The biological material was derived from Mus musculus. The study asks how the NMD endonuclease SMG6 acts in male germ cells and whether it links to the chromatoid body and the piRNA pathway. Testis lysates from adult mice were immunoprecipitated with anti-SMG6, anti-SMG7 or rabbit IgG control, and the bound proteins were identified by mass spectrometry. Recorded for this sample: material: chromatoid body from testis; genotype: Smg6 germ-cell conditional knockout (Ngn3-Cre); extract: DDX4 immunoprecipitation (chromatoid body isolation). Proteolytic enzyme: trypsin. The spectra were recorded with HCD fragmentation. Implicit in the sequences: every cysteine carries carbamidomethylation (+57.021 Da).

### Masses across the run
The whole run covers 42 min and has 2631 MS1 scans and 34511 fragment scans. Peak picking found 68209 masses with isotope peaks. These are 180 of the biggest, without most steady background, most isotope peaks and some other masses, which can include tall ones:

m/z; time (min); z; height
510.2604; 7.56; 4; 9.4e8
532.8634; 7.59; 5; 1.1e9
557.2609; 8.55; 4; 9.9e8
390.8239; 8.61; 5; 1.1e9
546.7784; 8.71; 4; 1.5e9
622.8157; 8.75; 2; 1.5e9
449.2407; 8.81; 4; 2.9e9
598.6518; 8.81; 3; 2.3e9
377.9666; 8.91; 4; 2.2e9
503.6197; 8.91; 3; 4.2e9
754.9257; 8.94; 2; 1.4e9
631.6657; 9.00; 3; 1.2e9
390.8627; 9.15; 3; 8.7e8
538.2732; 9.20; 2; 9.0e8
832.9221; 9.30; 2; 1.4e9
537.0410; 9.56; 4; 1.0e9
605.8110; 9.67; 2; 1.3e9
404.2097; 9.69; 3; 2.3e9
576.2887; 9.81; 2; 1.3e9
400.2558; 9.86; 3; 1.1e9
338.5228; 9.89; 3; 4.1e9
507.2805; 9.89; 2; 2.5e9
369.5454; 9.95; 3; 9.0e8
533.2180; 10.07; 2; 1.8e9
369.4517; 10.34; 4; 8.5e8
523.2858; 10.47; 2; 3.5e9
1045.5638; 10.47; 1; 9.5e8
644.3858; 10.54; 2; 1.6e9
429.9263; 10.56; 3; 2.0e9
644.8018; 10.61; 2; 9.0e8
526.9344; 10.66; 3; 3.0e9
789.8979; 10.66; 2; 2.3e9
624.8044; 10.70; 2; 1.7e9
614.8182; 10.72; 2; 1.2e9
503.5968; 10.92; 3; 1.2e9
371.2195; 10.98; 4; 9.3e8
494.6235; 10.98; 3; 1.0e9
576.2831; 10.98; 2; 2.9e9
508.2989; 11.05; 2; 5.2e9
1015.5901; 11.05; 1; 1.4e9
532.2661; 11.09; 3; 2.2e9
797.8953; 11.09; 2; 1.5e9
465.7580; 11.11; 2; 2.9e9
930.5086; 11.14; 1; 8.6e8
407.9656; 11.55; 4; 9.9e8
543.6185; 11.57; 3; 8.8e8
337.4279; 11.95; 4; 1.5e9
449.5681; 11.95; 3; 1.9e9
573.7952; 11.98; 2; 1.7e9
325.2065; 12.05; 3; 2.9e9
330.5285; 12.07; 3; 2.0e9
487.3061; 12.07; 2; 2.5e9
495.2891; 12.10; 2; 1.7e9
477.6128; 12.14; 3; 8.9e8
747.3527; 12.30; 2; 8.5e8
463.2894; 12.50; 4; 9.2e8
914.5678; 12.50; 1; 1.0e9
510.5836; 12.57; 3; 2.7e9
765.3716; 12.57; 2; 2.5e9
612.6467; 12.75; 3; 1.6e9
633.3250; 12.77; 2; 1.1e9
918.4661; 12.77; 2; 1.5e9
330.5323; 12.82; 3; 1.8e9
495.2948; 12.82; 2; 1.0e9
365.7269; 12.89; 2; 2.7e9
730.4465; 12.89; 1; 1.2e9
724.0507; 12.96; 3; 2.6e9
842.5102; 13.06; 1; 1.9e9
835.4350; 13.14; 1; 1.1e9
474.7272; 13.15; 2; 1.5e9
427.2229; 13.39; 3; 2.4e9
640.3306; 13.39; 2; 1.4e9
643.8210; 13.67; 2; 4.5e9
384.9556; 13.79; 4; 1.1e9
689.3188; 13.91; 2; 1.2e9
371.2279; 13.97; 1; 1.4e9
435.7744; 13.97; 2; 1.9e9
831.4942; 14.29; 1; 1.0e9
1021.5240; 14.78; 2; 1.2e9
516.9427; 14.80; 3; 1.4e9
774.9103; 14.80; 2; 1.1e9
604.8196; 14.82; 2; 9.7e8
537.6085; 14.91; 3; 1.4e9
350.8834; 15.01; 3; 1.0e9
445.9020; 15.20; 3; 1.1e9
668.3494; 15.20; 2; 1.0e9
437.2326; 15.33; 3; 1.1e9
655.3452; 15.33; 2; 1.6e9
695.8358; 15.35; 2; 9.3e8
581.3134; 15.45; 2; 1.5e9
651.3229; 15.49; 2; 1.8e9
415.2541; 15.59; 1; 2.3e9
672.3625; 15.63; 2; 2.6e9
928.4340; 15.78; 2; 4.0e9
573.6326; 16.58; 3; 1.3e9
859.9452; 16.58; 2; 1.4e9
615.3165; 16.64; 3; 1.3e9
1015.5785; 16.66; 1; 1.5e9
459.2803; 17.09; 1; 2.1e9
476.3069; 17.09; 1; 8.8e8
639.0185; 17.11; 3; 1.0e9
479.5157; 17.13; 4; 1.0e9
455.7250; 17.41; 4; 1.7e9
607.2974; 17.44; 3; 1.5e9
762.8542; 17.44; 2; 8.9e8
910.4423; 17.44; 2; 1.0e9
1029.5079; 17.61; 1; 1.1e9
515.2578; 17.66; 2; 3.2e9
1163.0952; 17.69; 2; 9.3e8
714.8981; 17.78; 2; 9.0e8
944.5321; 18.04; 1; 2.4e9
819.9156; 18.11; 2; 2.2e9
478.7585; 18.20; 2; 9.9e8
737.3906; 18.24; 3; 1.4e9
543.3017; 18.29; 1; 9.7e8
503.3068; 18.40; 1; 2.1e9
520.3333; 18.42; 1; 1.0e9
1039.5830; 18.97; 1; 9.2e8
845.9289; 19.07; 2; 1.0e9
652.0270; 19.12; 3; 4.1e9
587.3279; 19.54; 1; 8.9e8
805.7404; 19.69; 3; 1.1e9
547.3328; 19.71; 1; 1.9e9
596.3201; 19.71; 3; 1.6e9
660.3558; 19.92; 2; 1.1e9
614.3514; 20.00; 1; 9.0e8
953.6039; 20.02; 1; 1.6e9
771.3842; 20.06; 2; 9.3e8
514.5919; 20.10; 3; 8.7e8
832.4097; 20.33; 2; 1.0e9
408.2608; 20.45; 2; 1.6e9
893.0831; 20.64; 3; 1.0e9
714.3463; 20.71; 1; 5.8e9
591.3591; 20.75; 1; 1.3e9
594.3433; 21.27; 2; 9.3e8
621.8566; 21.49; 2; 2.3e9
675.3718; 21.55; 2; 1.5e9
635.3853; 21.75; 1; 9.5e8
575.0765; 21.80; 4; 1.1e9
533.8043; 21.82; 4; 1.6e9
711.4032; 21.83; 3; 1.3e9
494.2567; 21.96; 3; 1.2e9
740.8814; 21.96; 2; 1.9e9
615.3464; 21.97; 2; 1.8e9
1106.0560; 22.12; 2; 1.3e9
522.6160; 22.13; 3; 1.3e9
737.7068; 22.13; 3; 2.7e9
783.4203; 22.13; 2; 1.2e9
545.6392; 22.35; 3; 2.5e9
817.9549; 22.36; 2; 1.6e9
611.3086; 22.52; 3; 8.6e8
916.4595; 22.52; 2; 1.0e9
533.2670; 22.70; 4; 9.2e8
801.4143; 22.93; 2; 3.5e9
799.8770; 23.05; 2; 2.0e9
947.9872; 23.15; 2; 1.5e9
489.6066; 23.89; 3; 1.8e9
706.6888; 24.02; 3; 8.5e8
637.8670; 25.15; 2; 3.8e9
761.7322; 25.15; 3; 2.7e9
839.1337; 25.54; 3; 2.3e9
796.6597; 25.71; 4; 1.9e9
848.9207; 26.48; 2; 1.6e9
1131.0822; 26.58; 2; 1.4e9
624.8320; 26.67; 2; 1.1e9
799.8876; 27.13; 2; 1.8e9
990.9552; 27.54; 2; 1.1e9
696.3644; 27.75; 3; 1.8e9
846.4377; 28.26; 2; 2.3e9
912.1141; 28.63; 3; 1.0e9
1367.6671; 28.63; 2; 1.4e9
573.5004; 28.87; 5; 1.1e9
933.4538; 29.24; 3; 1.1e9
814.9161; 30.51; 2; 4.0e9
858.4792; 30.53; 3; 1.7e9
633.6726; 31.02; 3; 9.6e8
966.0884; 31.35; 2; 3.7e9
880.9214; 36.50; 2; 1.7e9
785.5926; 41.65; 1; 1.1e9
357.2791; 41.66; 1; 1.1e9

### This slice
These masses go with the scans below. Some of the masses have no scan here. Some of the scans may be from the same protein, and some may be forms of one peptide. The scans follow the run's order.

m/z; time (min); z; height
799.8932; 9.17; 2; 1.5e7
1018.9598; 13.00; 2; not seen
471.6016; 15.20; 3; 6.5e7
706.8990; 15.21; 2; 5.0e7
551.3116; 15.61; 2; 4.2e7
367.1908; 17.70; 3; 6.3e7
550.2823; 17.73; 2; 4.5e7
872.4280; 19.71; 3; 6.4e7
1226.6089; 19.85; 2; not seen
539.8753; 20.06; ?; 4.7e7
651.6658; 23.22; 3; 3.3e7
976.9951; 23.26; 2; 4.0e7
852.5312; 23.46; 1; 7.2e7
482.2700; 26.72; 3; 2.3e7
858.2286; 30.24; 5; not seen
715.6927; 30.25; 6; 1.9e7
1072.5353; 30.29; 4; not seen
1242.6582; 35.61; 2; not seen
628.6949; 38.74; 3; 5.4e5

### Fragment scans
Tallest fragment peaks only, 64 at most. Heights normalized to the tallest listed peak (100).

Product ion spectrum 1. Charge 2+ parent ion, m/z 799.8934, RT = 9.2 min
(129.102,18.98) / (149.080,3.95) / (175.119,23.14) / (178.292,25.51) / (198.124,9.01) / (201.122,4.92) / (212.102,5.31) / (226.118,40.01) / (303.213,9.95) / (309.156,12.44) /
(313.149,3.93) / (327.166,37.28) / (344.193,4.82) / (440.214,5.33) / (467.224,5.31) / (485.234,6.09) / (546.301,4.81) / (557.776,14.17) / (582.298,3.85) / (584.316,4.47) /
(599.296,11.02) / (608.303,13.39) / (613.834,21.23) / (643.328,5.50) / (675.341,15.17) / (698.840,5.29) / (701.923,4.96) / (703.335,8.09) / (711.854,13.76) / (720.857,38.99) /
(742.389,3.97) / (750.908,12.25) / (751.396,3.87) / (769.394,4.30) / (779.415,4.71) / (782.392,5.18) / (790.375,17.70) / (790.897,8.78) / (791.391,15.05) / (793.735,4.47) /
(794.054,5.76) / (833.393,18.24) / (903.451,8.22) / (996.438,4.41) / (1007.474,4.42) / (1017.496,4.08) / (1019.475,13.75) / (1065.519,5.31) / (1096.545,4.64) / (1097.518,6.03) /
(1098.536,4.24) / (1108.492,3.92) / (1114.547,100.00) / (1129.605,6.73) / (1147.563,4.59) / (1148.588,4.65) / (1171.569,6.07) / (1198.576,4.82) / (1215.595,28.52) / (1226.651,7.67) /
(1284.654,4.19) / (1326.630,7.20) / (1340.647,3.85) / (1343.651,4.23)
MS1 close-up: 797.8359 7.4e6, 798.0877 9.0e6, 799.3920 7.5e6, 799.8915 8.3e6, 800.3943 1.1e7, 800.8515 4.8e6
Putative peptide: ASPQTPNIDENEKR (prob. 99%)
Source protein: Predicted gene 3486 (Gm3486, L7N2D0)
Ion assignments: 1114.547 = y9, 226.118 = internal PQ, 720.857 = y12(2+), 327.166 = internal PQT, 1215.595 = y10, 175.119 = y1, 790.375 = y6, 675.341 = y5, 557.776 = y9(2+), 711.854 = y12-18(2+), 608.303 = y10(2+), 309.156 = internal PQT-18, 599.296 = y10-18(2+), 303.213 = y2, 198.124 = internal PQ-28, 903.451 = y7, 1326.630 = y11-17, 485.234 = b5, 1097.518 = y9-17, 440.214 = internal PNID, 467.224 = b5-18, 212.102 = internal PN, 1198.576 = y10-17, 546.301 = y4, 1096.545 = y9-18, 1343.651 = y11, 1017.496 = y8, 313.149 = internal SPQ

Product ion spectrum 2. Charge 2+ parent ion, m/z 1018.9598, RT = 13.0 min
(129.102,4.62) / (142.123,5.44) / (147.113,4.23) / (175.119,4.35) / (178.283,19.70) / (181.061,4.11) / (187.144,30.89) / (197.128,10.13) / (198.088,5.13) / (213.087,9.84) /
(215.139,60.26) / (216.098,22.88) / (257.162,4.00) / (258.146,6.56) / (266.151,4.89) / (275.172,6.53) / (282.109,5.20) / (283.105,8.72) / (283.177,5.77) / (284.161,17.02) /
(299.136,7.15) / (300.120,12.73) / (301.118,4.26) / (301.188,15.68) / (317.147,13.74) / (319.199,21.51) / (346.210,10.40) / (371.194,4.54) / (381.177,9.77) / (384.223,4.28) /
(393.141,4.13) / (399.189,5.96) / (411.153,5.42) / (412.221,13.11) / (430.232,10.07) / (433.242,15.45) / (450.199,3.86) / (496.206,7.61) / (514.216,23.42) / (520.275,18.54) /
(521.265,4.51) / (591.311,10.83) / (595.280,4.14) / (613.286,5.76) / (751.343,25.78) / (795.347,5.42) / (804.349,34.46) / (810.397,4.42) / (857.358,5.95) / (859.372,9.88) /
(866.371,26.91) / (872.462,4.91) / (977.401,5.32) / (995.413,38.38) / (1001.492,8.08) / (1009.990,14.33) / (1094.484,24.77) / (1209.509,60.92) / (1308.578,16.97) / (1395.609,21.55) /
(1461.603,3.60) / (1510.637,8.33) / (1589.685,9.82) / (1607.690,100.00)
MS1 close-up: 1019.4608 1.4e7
Putative peptide: ITSQPDSVDVEDCASSAQK (prob. 99%)
Source protein: Centrosomal protein of 72 kDa (Cep72, Q9D3R3)
Ion assignments: 1607.690 = y15, 1209.509 = y11, 215.139 = b2, 995.413 = y9, 804.349 = y15(2+), 187.144 = a2, 866.371 = y8, 751.343 = y7, 1094.484 = y10, 514.216 = internal PDSVD, 216.098 = internal SQ, 1395.609 = y13, 520.275 = y5, 284.161 = b3-18, 1308.578 = y12, 433.242 = y4, 317.147 = internal TSQ, 412.221 = b4-18, 300.120 = internal PDS, 591.311 = y6, 346.210 = y3, 197.128 = b2-18, 430.232 = b4, 859.372 = y16-18(2+), 213.087 = internal PD, 1589.685 = y15-18, 1510.637 = y14, 299.136 = internal TSQ-18, 258.146 = y2-17, 275.172 = y2, 399.189 = internal PDSV, 613.286 = internal PDSVDV, 795.347 = y15-18(2+), 977.401 = y9-18, 282.109 = internal PDS-18, 198.088 = internal SQ-18, 129.102 = y1-18, 810.397 = b8-18, 147.113 = y1, 257.162 = y2-18

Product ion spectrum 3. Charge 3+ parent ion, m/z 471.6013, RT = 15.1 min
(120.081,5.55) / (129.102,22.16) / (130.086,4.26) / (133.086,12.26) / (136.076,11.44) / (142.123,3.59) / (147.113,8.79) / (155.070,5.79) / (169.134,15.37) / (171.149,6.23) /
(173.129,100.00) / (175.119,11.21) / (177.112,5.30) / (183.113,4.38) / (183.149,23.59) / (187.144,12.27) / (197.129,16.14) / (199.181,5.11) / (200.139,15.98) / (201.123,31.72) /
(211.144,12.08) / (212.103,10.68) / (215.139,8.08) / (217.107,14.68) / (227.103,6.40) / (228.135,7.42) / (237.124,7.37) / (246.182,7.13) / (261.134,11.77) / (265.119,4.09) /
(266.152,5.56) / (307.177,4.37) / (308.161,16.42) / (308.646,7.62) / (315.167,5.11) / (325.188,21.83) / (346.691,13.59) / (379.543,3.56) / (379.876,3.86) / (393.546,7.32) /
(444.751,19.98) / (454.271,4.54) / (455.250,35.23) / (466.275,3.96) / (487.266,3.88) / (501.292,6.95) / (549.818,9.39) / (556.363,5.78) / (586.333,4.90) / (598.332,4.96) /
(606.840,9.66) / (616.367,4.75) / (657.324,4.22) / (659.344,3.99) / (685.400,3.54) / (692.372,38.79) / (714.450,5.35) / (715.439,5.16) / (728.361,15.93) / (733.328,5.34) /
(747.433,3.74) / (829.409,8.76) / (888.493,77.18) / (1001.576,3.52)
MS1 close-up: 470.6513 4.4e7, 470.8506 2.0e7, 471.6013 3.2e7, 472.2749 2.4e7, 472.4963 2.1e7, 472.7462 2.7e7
Putative peptide: TVNPLPVPEKYR (prob. 99%)
Source protein: Centrosomal protein of 72 kDa (Cep72, Q9D3R3)
Ion assignments: 173.129 = a2, 888.493 = y7, 692.372 = y5, 201.123 = b2, 183.149 = internal PL-28, 325.188 = internal NPL, 444.751 = y7(2+), 197.129 = internal PV, 169.134 = internal PV-28, 346.691 = y5(2+), 211.144 = internal PL, 136.076 = immonium Y, 175.119 = y1, 212.103 = internal NP, 606.840 = y10(2+), 549.818 = y9(2+), 501.292 = y8(2+), 227.103 = internal PE, 315.167 = b3, 598.332 = y10-17(2+), 183.113 = b2-18, 466.275 = y3, 1001.576 = y8

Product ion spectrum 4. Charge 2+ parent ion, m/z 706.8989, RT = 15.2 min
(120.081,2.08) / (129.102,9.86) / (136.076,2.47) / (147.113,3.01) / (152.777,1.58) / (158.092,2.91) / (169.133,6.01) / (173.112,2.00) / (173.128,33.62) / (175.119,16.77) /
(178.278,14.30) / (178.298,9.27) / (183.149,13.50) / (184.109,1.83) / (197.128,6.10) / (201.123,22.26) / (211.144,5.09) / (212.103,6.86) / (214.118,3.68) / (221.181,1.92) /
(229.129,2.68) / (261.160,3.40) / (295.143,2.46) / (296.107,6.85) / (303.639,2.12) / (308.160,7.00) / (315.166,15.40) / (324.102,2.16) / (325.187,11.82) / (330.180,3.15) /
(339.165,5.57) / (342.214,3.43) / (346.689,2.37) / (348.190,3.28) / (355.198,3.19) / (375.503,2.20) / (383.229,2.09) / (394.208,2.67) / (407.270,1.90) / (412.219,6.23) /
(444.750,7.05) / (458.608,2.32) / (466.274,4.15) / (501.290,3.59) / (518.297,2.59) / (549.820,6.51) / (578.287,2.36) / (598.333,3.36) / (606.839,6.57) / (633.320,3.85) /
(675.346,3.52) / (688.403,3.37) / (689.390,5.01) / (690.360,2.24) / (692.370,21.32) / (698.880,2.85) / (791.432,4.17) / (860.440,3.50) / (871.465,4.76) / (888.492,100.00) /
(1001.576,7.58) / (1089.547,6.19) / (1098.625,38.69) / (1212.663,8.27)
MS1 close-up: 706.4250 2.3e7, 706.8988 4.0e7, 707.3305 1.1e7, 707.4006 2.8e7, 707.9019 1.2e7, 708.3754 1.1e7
Same neutral mass as scan 3, in a different charge state and at about the same time. The peaks in common include that scan's y3, y5, y7, y7(2+), y8, y8(2+), y9(2+) and y10(2+).
Putative peptide: TVNPLPVPEKYR (prob. 99%)
Source protein: Centrosomal protein of 72 kDa (Cep72, Q9D3R3)
Ion assignments: 888.492 = y7, 1098.625 = y9, 173.128 = a2, 201.123 = b2, 692.370 = y5, 175.119 = y1, 315.166 = b3, 183.149 = internal PL-28, 325.187 = internal NPL, 1212.663 = y10, 1001.576 = y8, 444.750 = y7(2+), 212.103 = internal NP, 606.839 = y10(2+), 549.820 = y9(2+), 412.219 = b4, 197.128 = internal PV, 169.133 = internal PV-28, 211.144 = internal PL, 871.465 = y7-17, 791.432 = y6, 466.274 = y3, 214.118 = internal VN, 501.290 = y8(2+), 675.346 = y5-17, 355.198 = internal PEK, 158.092 = y1-17, 394.208 = b4-18, 136.076 = immonium Y, 578.287 = y4-17, 184.109 = internal NP-28

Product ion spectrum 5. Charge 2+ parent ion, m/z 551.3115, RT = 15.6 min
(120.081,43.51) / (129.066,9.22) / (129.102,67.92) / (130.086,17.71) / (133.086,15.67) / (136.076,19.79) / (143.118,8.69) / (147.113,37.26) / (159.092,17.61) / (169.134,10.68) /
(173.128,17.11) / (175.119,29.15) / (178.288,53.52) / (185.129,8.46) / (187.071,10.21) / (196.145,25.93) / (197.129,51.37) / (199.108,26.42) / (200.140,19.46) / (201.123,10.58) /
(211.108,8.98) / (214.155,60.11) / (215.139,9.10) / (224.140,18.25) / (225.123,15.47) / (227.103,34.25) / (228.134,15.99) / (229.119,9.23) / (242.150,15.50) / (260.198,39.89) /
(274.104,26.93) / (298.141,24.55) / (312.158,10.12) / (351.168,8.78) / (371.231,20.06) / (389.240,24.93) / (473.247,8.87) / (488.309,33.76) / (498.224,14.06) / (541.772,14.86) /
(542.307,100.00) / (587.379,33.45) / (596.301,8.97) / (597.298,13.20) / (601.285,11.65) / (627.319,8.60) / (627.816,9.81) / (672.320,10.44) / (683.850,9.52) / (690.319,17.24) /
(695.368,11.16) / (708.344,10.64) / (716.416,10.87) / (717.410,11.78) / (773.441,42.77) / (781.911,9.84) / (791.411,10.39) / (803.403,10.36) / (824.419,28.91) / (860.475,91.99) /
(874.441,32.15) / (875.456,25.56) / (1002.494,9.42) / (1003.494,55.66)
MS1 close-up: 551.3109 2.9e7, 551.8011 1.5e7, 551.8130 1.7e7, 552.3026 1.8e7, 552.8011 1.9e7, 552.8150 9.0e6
Putative peptide: QLSGEVVELK (prob. 99%)
Source protein: Centrosomal protein of 72 kDa (Cep72, Q9D3R3)
Ion assignments: 542.307 = prec-18(2+), 860.475 = y8, 129.102 = y1-18, 214.155 = a2, 773.441 = y7, 260.198 = y2, 147.113 = y1, 488.309 = y4, 587.379 = y5, 824.419 = b8-18, 274.104 = internal SGE, 389.240 = y3, 371.231 = y3-18, 224.140 = b2-18, 130.086 = y1-17, 173.128 = internal LS-28, 242.150 = b2, 225.123 = b2-17, 498.224 = b5-17, 695.368 = b7-18, 716.416 = y6, 201.123 = internal LS, 187.071 = internal GE, 312.158 = b3-17, 229.119 = internal EV, 211.108 = internal EV-18, 596.301 = b6-18

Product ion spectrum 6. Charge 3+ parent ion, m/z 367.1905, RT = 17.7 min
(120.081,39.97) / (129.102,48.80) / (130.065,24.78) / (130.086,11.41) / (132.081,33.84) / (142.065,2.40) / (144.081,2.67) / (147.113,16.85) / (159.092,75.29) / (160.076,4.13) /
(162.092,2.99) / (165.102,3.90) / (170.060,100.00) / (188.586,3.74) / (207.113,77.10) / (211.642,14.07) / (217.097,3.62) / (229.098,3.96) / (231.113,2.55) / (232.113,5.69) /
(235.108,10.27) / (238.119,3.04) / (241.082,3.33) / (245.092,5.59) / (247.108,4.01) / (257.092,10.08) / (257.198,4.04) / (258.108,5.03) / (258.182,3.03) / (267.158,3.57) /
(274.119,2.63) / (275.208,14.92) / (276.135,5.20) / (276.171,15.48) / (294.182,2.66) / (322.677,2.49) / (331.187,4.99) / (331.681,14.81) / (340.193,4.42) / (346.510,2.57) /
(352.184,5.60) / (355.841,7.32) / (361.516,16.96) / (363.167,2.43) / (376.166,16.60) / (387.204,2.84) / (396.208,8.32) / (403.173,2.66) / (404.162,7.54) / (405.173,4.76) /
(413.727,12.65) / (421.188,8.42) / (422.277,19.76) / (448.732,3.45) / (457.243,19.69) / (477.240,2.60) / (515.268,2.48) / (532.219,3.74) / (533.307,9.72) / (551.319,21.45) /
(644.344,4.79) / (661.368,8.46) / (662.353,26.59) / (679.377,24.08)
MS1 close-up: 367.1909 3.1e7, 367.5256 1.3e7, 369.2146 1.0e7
Putative peptide: WSFQEFKK (prob. 99%)
Source protein: Centrosomal protein of 72 kDa (Cep72, Q9D3R3)
Ion assignments: 207.113 = internal SF-28, 159.092 = immonium W, 129.102 = y1-18, 120.081 = immonium F, 662.353 = y5-17, 679.377 = y5, 551.319 = y4, 422.277 = y3, 457.243 = y7(2+), 361.516 = prec-17(3+), 147.113 = y1, 276.171 = internal FK, 275.208 = y2, 331.681 = y5-17(2+), 211.642 = y3(2+), 413.727 = y6(2+), 130.086 = y1-17, 235.108 = internal SF, 533.307 = y4-18, 661.368 = y5-18, 421.188 = b3, 276.135 = internal FQ, 258.108 = internal QE, 331.187 = y5-18(2+), 340.193 = y5(2+), 257.198 = y2-18, 532.219 = b4-17, 217.097 = internal SF-18, 267.158 = y4-18(2+), 448.732 = y7-17(2+), 258.182 = y2-17, 403.173 = b3-18, 274.119 = b2, 363.167 = internal SFQ

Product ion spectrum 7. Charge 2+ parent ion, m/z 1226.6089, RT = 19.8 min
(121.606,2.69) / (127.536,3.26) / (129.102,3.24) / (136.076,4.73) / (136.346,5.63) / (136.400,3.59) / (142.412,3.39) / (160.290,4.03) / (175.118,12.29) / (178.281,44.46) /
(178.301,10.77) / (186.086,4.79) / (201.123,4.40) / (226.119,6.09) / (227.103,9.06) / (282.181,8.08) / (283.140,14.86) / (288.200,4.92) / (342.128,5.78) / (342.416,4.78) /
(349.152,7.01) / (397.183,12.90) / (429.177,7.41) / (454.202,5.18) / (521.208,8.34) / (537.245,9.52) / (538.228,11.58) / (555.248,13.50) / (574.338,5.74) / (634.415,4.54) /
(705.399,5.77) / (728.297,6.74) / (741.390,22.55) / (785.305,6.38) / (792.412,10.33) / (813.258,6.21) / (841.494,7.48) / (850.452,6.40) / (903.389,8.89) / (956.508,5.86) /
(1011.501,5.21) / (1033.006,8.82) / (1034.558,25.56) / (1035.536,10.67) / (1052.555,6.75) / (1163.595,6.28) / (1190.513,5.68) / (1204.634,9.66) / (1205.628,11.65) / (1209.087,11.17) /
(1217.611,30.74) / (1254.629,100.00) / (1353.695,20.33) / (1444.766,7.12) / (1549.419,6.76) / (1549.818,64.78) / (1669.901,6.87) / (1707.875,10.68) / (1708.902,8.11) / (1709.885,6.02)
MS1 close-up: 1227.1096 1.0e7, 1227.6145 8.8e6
Putative peptide: QGYPANNGTPVVPTTYSSSVSGIR (prob. 90%)
Source protein: Small ribosomal subunit protein eS10 (Gm49804, A0A3B2W864)
Ion assignments: 1254.629 = y12, 1549.818 = y15, 1217.611 = prec-18(2+), 1353.695 = y13, 283.140 = internal PAN, 555.248 = internal PANNGT, 397.183 = internal PANN, 175.118 = y1, 1707.875 = y17, 792.412 = y8, 903.389 = b9, 429.177 = b4-17, 349.152 = b3, 1052.555 = y21(2+), 728.297 = b7-17, 705.399 = y7, 454.202 = internal PANNG, 288.200 = y2, 186.086 = b2, 136.076 = immonium Y

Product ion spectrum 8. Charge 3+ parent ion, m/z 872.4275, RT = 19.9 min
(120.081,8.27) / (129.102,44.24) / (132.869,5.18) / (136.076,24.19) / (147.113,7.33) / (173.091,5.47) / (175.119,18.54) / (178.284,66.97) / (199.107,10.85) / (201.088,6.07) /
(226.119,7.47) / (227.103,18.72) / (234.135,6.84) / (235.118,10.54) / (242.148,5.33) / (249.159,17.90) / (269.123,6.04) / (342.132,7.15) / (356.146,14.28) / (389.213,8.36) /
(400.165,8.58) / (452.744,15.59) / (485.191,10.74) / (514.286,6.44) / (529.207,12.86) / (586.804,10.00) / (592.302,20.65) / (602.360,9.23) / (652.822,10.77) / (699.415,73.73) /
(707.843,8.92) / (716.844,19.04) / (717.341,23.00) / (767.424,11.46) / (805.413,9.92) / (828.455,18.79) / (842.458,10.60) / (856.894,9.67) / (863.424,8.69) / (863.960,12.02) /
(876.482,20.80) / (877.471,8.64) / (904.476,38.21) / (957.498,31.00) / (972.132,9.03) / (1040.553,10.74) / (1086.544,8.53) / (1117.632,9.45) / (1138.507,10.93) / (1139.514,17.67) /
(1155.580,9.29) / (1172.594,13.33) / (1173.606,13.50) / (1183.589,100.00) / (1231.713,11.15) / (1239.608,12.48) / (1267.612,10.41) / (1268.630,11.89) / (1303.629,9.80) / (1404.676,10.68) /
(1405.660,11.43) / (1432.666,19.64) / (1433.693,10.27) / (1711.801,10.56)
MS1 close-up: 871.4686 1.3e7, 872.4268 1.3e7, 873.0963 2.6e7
Putative peptide: HPDRWIVPGGGMEPEEEPSVAAVR (prob. 99%)
Source protein: Small ribosomal subunit protein eS10 (Gm49804, A0A3B2W864)
Ion assignments: 1183.589 = y11, 699.415 = y7, 904.476 = b7, 957.498 = y9, 717.341 = b13(2+) 13C, 876.482 = a7, 592.302 = y11(2+), 1432.666 = b13, 716.844 = b13(2+), 828.455 = y8, 227.103 = internal EP, 175.119 = y1, 452.744 = b7(2+), 356.146 = internal EPE, 1173.606 = b11 13C, 1172.594 = b11, 529.207 = internal PGGGME, 1239.608 = y23(2+), 199.107 = internal EP-28, 485.191 = internal EPEE, 1040.553 = b9-18, 1404.676 = a13, 1711.801 = y17, 235.118 = b2, 586.804 = b11(2+), 805.413 = b6, 1303.629 = b12, 1155.580 = b11-17, 602.360 = y6, 707.843 = b13-18(2+), 400.165 = internal PGGGM, 1086.544 = y10, 269.123 = internal PGGG, 242.148 = internal VAA

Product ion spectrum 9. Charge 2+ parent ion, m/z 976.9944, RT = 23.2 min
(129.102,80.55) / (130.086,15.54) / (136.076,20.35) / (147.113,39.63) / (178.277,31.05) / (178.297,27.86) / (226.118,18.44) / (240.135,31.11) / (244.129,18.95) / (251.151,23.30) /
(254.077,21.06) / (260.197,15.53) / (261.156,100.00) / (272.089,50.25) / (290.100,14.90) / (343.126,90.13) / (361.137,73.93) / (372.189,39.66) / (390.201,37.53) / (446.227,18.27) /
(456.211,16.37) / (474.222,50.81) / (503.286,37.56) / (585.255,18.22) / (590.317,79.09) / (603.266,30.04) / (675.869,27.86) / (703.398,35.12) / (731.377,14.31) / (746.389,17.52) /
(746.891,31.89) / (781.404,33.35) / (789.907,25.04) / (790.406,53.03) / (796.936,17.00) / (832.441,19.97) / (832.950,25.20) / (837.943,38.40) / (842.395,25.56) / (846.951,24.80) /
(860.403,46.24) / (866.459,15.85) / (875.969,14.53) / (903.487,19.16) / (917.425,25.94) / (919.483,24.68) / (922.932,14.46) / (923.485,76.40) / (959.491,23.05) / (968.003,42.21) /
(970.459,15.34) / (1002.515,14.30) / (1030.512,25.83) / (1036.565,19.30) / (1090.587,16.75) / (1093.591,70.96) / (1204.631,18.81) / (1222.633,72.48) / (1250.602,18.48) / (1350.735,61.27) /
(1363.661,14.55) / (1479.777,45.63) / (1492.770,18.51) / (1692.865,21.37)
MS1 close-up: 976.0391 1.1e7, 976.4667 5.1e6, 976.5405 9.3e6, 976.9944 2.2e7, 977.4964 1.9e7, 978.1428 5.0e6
Putative peptide: DSSALEKEGIGYLSLENK (prob. 99%)
Source protein: Centrosomal protein of 72 kDa (Cep72, Q9D3R3)
Ion assignments: 261.156 = y2, 343.126 = b4-18, 129.102 = y1-18, 590.317 = y5, 923.485 = y8, 361.137 = b4, 1222.633 = y11, 1093.591 = y10, 1350.735 = y12, 474.222 = b5, 272.089 = b3-18, 860.403 = b8, 1479.777 = y13, 968.003 = prec-18(2+), 372.189 = y3-18, 147.113 = y1, 503.286 = y4, 390.201 = y3, 703.398 = y6, 603.266 = b6, 675.869 = y12(2+), 917.425 = b9, 1030.512 = b10, 842.395 = b8-18, 832.950 = y15(2+) 13C, 919.483 = y17(2+), 136.076 = immonium Y, 832.441 = y15(2+), 1036.565 = y9, 244.129 = y2-17, 1204.631 = y11-18, 1250.602 = b12, 446.227 = a5, 585.255 = b6-18, 796.936 = y14(2+), 456.211 = b5-18, 866.459 = y7, 130.086 = y1-17, 290.100 = b3, 875.969 = y16(2+), 731.377 = y13-18(2+), 1002.515 = a10

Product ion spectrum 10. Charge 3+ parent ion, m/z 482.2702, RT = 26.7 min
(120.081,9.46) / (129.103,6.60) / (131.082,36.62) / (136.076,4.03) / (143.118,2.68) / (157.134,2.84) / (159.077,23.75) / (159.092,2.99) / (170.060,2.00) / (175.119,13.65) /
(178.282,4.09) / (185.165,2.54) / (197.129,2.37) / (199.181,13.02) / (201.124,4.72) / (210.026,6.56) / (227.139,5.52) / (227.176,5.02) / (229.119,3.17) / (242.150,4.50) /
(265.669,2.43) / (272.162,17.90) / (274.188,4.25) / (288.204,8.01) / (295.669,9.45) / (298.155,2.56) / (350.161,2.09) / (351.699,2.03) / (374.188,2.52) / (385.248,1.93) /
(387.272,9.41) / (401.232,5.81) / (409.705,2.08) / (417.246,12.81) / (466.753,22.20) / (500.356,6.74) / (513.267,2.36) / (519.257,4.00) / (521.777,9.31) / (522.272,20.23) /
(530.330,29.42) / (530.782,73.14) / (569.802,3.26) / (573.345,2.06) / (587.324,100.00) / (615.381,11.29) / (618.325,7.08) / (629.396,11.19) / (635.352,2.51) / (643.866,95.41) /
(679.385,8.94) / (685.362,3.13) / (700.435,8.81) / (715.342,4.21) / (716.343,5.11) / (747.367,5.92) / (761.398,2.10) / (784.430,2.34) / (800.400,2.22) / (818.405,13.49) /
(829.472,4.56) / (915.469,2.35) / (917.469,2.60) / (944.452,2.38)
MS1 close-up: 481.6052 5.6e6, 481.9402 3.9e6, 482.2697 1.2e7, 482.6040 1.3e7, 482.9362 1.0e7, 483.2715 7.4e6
Putative peptide: SALLQMVEELRR (prob. 99%)
Source protein: TBC1 domain family member 1 (Tbc1d1, Q60949)
Ion assignments: 587.324 = y9(2+), 643.866 = y10(2+), 530.782 = y8(2+), 131.082 = a2, 159.077 = b2, 466.753 = y7(2+), 522.272 = y8-17(2+), 272.162 = b3, 175.119 = y1, 199.181 = internal LL-28, 521.777 = y8-18(2+), 679.385 = y11(2+), 401.232 = y6(2+), 227.176 = internal LL, 201.124 = internal VE-28, 242.150 = internal LQ, 229.119 = internal VE, 685.362 = y5-17, 635.352 = y10-17(2+), 915.469 = y7-17, 784.430 = y6-17, 573.345 = y4, 351.699 = y5(2+), 385.248 = b4

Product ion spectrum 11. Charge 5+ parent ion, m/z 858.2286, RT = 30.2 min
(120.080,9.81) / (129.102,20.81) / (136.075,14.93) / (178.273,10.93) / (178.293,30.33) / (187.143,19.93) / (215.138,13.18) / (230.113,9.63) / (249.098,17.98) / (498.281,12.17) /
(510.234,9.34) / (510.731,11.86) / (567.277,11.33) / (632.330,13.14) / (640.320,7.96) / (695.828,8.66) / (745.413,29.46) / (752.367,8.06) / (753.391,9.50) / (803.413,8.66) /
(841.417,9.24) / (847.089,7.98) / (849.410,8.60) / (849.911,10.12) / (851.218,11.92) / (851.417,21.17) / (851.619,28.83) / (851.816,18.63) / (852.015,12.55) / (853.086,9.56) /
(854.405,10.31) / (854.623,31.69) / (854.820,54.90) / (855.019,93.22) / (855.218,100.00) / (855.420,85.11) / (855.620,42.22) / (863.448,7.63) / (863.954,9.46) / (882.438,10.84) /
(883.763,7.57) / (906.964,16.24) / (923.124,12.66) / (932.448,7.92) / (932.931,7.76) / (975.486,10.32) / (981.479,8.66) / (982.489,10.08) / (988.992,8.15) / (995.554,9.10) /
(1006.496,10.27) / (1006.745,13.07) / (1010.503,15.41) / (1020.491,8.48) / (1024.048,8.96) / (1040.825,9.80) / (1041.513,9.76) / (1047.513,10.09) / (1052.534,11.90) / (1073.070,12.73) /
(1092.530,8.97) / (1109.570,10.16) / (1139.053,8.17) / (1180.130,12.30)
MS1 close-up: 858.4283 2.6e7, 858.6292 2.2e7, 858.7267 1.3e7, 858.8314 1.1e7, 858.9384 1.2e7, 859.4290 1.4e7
Putative peptide: QHVEHYDKIQELTQMLQESHSSLVSTNEHLLQELSR (prob. 60%) / something unlisted (prob. 40%)
Source protein: Centrosomal protein of 72 kDa (Cep72, Q9D3R3), if the peptide is right
Ion assignments: 855.218 = prec-17(5+) 13C2, 855.019 = prec-17(5+) 13C, 855.420 = prec-17(5+) 13C3, 854.820 = prec-17(5+), 854.623 = prec-18(5+), 745.413 = y6, 249.098 = b2-17, 906.964 = y16(2+), 1010.503 = y18-17(2+), 136.075 = immonium Y, 632.330 = y5, 923.124 = y24(3+), 498.281 = y8(2+), 510.731 = b8-17(2+), 567.277 = b9-17(2+), 975.486 = y17(2+), 863.954 = y15(2+) 13C, 510.234 = b8-18(2+), 995.554 = y8, 695.828 = b11-17(2+), 1139.053 = y20-17(2+), 988.992 = b16-17(2+), 752.367 = b12-17(2+), 932.448 = b15-17(2+), 863.448 = y15(2+), 883.763 = b22(3+)

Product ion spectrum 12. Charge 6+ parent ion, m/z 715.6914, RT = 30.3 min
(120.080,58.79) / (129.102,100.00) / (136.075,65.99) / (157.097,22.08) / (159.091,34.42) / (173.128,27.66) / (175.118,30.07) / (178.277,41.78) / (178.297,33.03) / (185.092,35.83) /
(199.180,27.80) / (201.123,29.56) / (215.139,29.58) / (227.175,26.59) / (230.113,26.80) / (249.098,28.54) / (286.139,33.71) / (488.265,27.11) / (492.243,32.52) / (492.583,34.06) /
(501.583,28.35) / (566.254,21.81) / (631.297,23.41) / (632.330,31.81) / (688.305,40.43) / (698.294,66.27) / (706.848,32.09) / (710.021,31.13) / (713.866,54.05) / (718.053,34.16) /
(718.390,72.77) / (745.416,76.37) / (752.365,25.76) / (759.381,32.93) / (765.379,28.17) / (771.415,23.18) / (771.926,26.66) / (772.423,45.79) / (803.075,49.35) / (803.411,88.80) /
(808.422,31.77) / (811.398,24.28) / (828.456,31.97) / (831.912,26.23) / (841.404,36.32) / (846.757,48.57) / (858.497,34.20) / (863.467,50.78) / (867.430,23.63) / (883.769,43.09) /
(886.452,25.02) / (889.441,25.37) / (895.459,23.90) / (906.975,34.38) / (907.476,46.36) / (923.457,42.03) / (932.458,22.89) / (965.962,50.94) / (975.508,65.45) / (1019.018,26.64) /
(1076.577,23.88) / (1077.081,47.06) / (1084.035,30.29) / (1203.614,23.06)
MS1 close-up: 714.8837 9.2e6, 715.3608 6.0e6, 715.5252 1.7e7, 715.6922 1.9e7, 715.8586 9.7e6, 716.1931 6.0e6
Putative peptide: QHVEHYDKIQELTQMLQESHSSLVSTNEHLLQELSR via the M+2 peak (prob. 80%) / something unlisted (prob. 20%)
Source protein: Centrosomal protein of 72 kDa (Cep72, Q9D3R3), if the peptide is right
Ion assignments: 803.411 = y21(3+) 13C, 745.416 = y6, 136.075 = immonium Y, 975.508 = y17(2+), 713.866 = y12(2+), 863.467 = y15(2+), 803.075 = y21(3+), 846.757 = y22(3+), 907.476 = y16(2+) 13C, 906.975 = y16(2+), 858.497 = y7, 632.330 = y5, 175.118 = y1, 249.098 = b2-17, 765.379 = y20(3+), 1019.018 = y18(2+), 752.365 = b12-17(2+), 889.441 = y23(3+), 811.398 = b13(2+), 631.297 = b5

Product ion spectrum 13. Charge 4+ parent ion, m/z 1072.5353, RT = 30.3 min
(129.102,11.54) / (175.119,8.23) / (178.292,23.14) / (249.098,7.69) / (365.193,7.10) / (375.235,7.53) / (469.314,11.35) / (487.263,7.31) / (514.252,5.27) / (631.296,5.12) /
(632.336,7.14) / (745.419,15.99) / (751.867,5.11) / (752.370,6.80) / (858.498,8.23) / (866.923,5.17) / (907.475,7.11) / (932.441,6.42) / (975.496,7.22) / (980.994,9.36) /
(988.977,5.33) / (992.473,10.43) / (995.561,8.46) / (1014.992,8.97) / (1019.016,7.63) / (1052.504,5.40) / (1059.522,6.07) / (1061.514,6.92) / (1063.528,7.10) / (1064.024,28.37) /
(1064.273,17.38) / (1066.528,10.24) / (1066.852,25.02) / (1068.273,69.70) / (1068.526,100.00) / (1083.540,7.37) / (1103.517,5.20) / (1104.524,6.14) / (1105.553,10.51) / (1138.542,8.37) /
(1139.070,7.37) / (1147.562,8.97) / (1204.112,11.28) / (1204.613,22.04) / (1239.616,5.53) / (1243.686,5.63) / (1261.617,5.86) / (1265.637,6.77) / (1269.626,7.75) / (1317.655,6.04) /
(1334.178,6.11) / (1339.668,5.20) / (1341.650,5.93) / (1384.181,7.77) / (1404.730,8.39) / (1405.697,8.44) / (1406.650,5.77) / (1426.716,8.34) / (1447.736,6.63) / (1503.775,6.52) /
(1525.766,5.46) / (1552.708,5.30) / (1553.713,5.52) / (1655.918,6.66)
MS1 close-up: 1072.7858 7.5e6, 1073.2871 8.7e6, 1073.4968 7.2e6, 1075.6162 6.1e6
Putative peptide: QHVEHYDKIQELTQMLQESHSSLVSTNEHLLQELSR (prob. 90%)
Source protein: Centrosomal protein of 72 kDa (Cep72, Q9D3R3)
Ion assignments: 1068.526 = prec-17(4+) 13C, 1068.273 = prec-17(4+), 1204.613 = y21(2+) 13C, 745.419 = y6, 1204.112 = y21(2+), 1147.562 = y20(2+), 995.561 = y8, 1426.716 = y12, 175.119 = y1, 858.498 = y7, 1384.181 = y24(2+), 1269.626 = y22(2+), 249.098 = b2-17, 1019.016 = y18(2+), 375.235 = y3, 1083.540 = y19(2+), 1139.070 = y20-17(2+), 975.496 = y17(2+), 632.336 = y5, 365.193 = b3, 1061.514 = b17(2+), 752.370 = b12-17(2+), 932.441 = b15-17(2+), 1525.766 = y13, 1052.504 = b17-18(2+), 988.977 = b16-17(2+), 866.923 = b14-17(2+), 631.296 = b5, 751.867 = b12-18(2+)

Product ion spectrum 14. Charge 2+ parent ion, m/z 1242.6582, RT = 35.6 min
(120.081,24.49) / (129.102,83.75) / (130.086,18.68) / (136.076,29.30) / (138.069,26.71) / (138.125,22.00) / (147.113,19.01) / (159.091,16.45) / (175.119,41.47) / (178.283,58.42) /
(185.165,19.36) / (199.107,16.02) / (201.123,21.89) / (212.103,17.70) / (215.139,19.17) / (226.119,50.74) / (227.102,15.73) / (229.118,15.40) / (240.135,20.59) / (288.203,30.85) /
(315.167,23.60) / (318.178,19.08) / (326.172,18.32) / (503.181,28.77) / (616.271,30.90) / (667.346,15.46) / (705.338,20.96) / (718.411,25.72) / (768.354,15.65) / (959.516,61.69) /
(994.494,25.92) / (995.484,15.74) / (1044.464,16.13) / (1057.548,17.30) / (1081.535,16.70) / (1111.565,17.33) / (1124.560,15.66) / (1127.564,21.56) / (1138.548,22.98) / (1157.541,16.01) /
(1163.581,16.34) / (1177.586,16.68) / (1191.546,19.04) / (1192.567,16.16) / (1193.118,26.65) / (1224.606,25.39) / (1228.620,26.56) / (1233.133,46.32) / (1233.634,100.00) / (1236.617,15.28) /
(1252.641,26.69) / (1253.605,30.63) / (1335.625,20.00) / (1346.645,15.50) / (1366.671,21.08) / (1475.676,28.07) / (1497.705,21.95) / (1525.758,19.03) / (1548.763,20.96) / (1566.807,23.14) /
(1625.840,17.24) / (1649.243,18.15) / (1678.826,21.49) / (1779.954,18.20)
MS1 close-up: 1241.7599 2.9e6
Putative peptide: TLSAEHEEFIAALIPEVILCTK (prob. 70%) / HRRPLLRSMSSAFCSLLAPER (prob. 10%) / something unlisted (prob. 20%)
Source protein: RRP12-like protein (Rrp12, Q6P5B0), if the peptide is right
Ion assignments, taking the likeliest candidate: 129.102 = y1-18, 959.516 = y8, 120.081 = immonium F, 215.139 = b2, 147.113 = y1, 130.086 = y1-17, 1044.464 = b9, 1157.541 = b10, 768.354 = b7

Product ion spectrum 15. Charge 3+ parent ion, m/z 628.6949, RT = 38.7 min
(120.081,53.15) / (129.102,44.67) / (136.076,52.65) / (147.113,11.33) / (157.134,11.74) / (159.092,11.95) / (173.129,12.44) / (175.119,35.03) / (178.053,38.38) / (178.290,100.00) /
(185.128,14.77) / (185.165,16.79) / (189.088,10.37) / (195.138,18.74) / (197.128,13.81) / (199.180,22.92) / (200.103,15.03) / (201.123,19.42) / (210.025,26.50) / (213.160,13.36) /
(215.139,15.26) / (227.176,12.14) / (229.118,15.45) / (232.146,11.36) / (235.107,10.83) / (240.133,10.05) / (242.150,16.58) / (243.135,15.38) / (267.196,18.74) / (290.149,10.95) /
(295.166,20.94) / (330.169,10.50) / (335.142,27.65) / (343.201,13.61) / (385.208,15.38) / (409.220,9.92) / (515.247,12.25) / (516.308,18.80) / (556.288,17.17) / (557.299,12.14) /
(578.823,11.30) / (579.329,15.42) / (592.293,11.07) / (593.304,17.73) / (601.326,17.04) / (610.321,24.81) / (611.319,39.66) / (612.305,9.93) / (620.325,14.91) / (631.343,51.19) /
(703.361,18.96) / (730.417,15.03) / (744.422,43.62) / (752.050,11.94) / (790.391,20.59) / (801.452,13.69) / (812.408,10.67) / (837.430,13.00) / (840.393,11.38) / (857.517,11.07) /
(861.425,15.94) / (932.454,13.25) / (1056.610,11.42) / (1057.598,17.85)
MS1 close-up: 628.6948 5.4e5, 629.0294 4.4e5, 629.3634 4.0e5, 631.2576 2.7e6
Putative peptide: STLEVALLEALLDLIDR (prob. 99%)
Source protein: Centrosomal protein of 72 kDa (Cep72, Q9D3R3)
Ion assignments: 631.343 = y5, 744.422 = y6, 175.119 = y1, 516.308 = y4, 1057.598 = y9, 601.326 = b6, 857.517 = y7, 290.149 = y2, 189.088 = b2

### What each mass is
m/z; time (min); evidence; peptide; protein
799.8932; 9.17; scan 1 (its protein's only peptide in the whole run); ASPQTPNIDENEKR; Predicted gene 3486 (L7N2D0) (rests on one peptide)
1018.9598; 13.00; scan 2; ITSQPDSVDVEDCASSAQK; Cep72
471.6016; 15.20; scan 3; TVNPLPVPEKYR; Cep72
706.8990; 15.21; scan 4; TVNPLPVPEKYR; Cep72
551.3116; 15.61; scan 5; QLSGEVVELK; Cep72
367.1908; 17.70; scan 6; WSFQEFKK; Cep72
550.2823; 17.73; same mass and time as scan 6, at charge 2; WSFQEFKK; Cep72
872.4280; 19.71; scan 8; HPDRWIVPGGGMEPEEEPSVAAVR; Small ribosomal subunit protein eS10 (A0A3B2W864)
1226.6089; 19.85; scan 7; QGYPANNGTPVVPTTYSSSVSGIR; Small ribosomal subunit protein eS10 (A0A3B2W864)
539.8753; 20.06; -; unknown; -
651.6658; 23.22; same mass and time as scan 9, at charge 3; DSSALEKEGIGYLSLENK; Cep72
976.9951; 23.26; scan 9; DSSALEKEGIGYLSLENK; Cep72
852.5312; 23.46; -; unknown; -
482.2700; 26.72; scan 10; SALLQMVEELRR; Tbc1d1
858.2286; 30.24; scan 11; QHVEHYDKIQELTQMLQESHSSLVSTNEHLLQELSR (uncertain); Cep72, if the peptide is right
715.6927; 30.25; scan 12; QHVEHYDKIQELTQMLQESHSSLVSTNEHLLQELSR via the M+2 peak (uncertain); Cep72, if the peptide is right
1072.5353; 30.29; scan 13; QHVEHYDKIQELTQMLQESHSSLVSTNEHLLQELSR; Cep72
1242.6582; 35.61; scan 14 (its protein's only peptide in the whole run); TLSAEHEEFIAALIPEVILCTK (uncertain); Rrp12, if the peptide is right (rests on one peptide)
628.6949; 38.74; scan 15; STLEVALLEALLDLIDR; Cep72

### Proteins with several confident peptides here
- Scans 2, 3, 4, 5, 6, 9, 13 and 15: 7 peptides of Centrosomal protein of 72 kDa (Cep72, Q9D3R3). These scans cover residues 294-312, 320-331, 415-431, 464-481, 562-607 and 621-628 of its 646 residues. Scans 11 and 12 may belong here too.
- Scans 7 and 8: 2 peptides of Small ribosomal subunit protein eS10 (Gm49804, A0A3B2W864). These scans cover residues 161-184 and 264-287 of its 287 residues.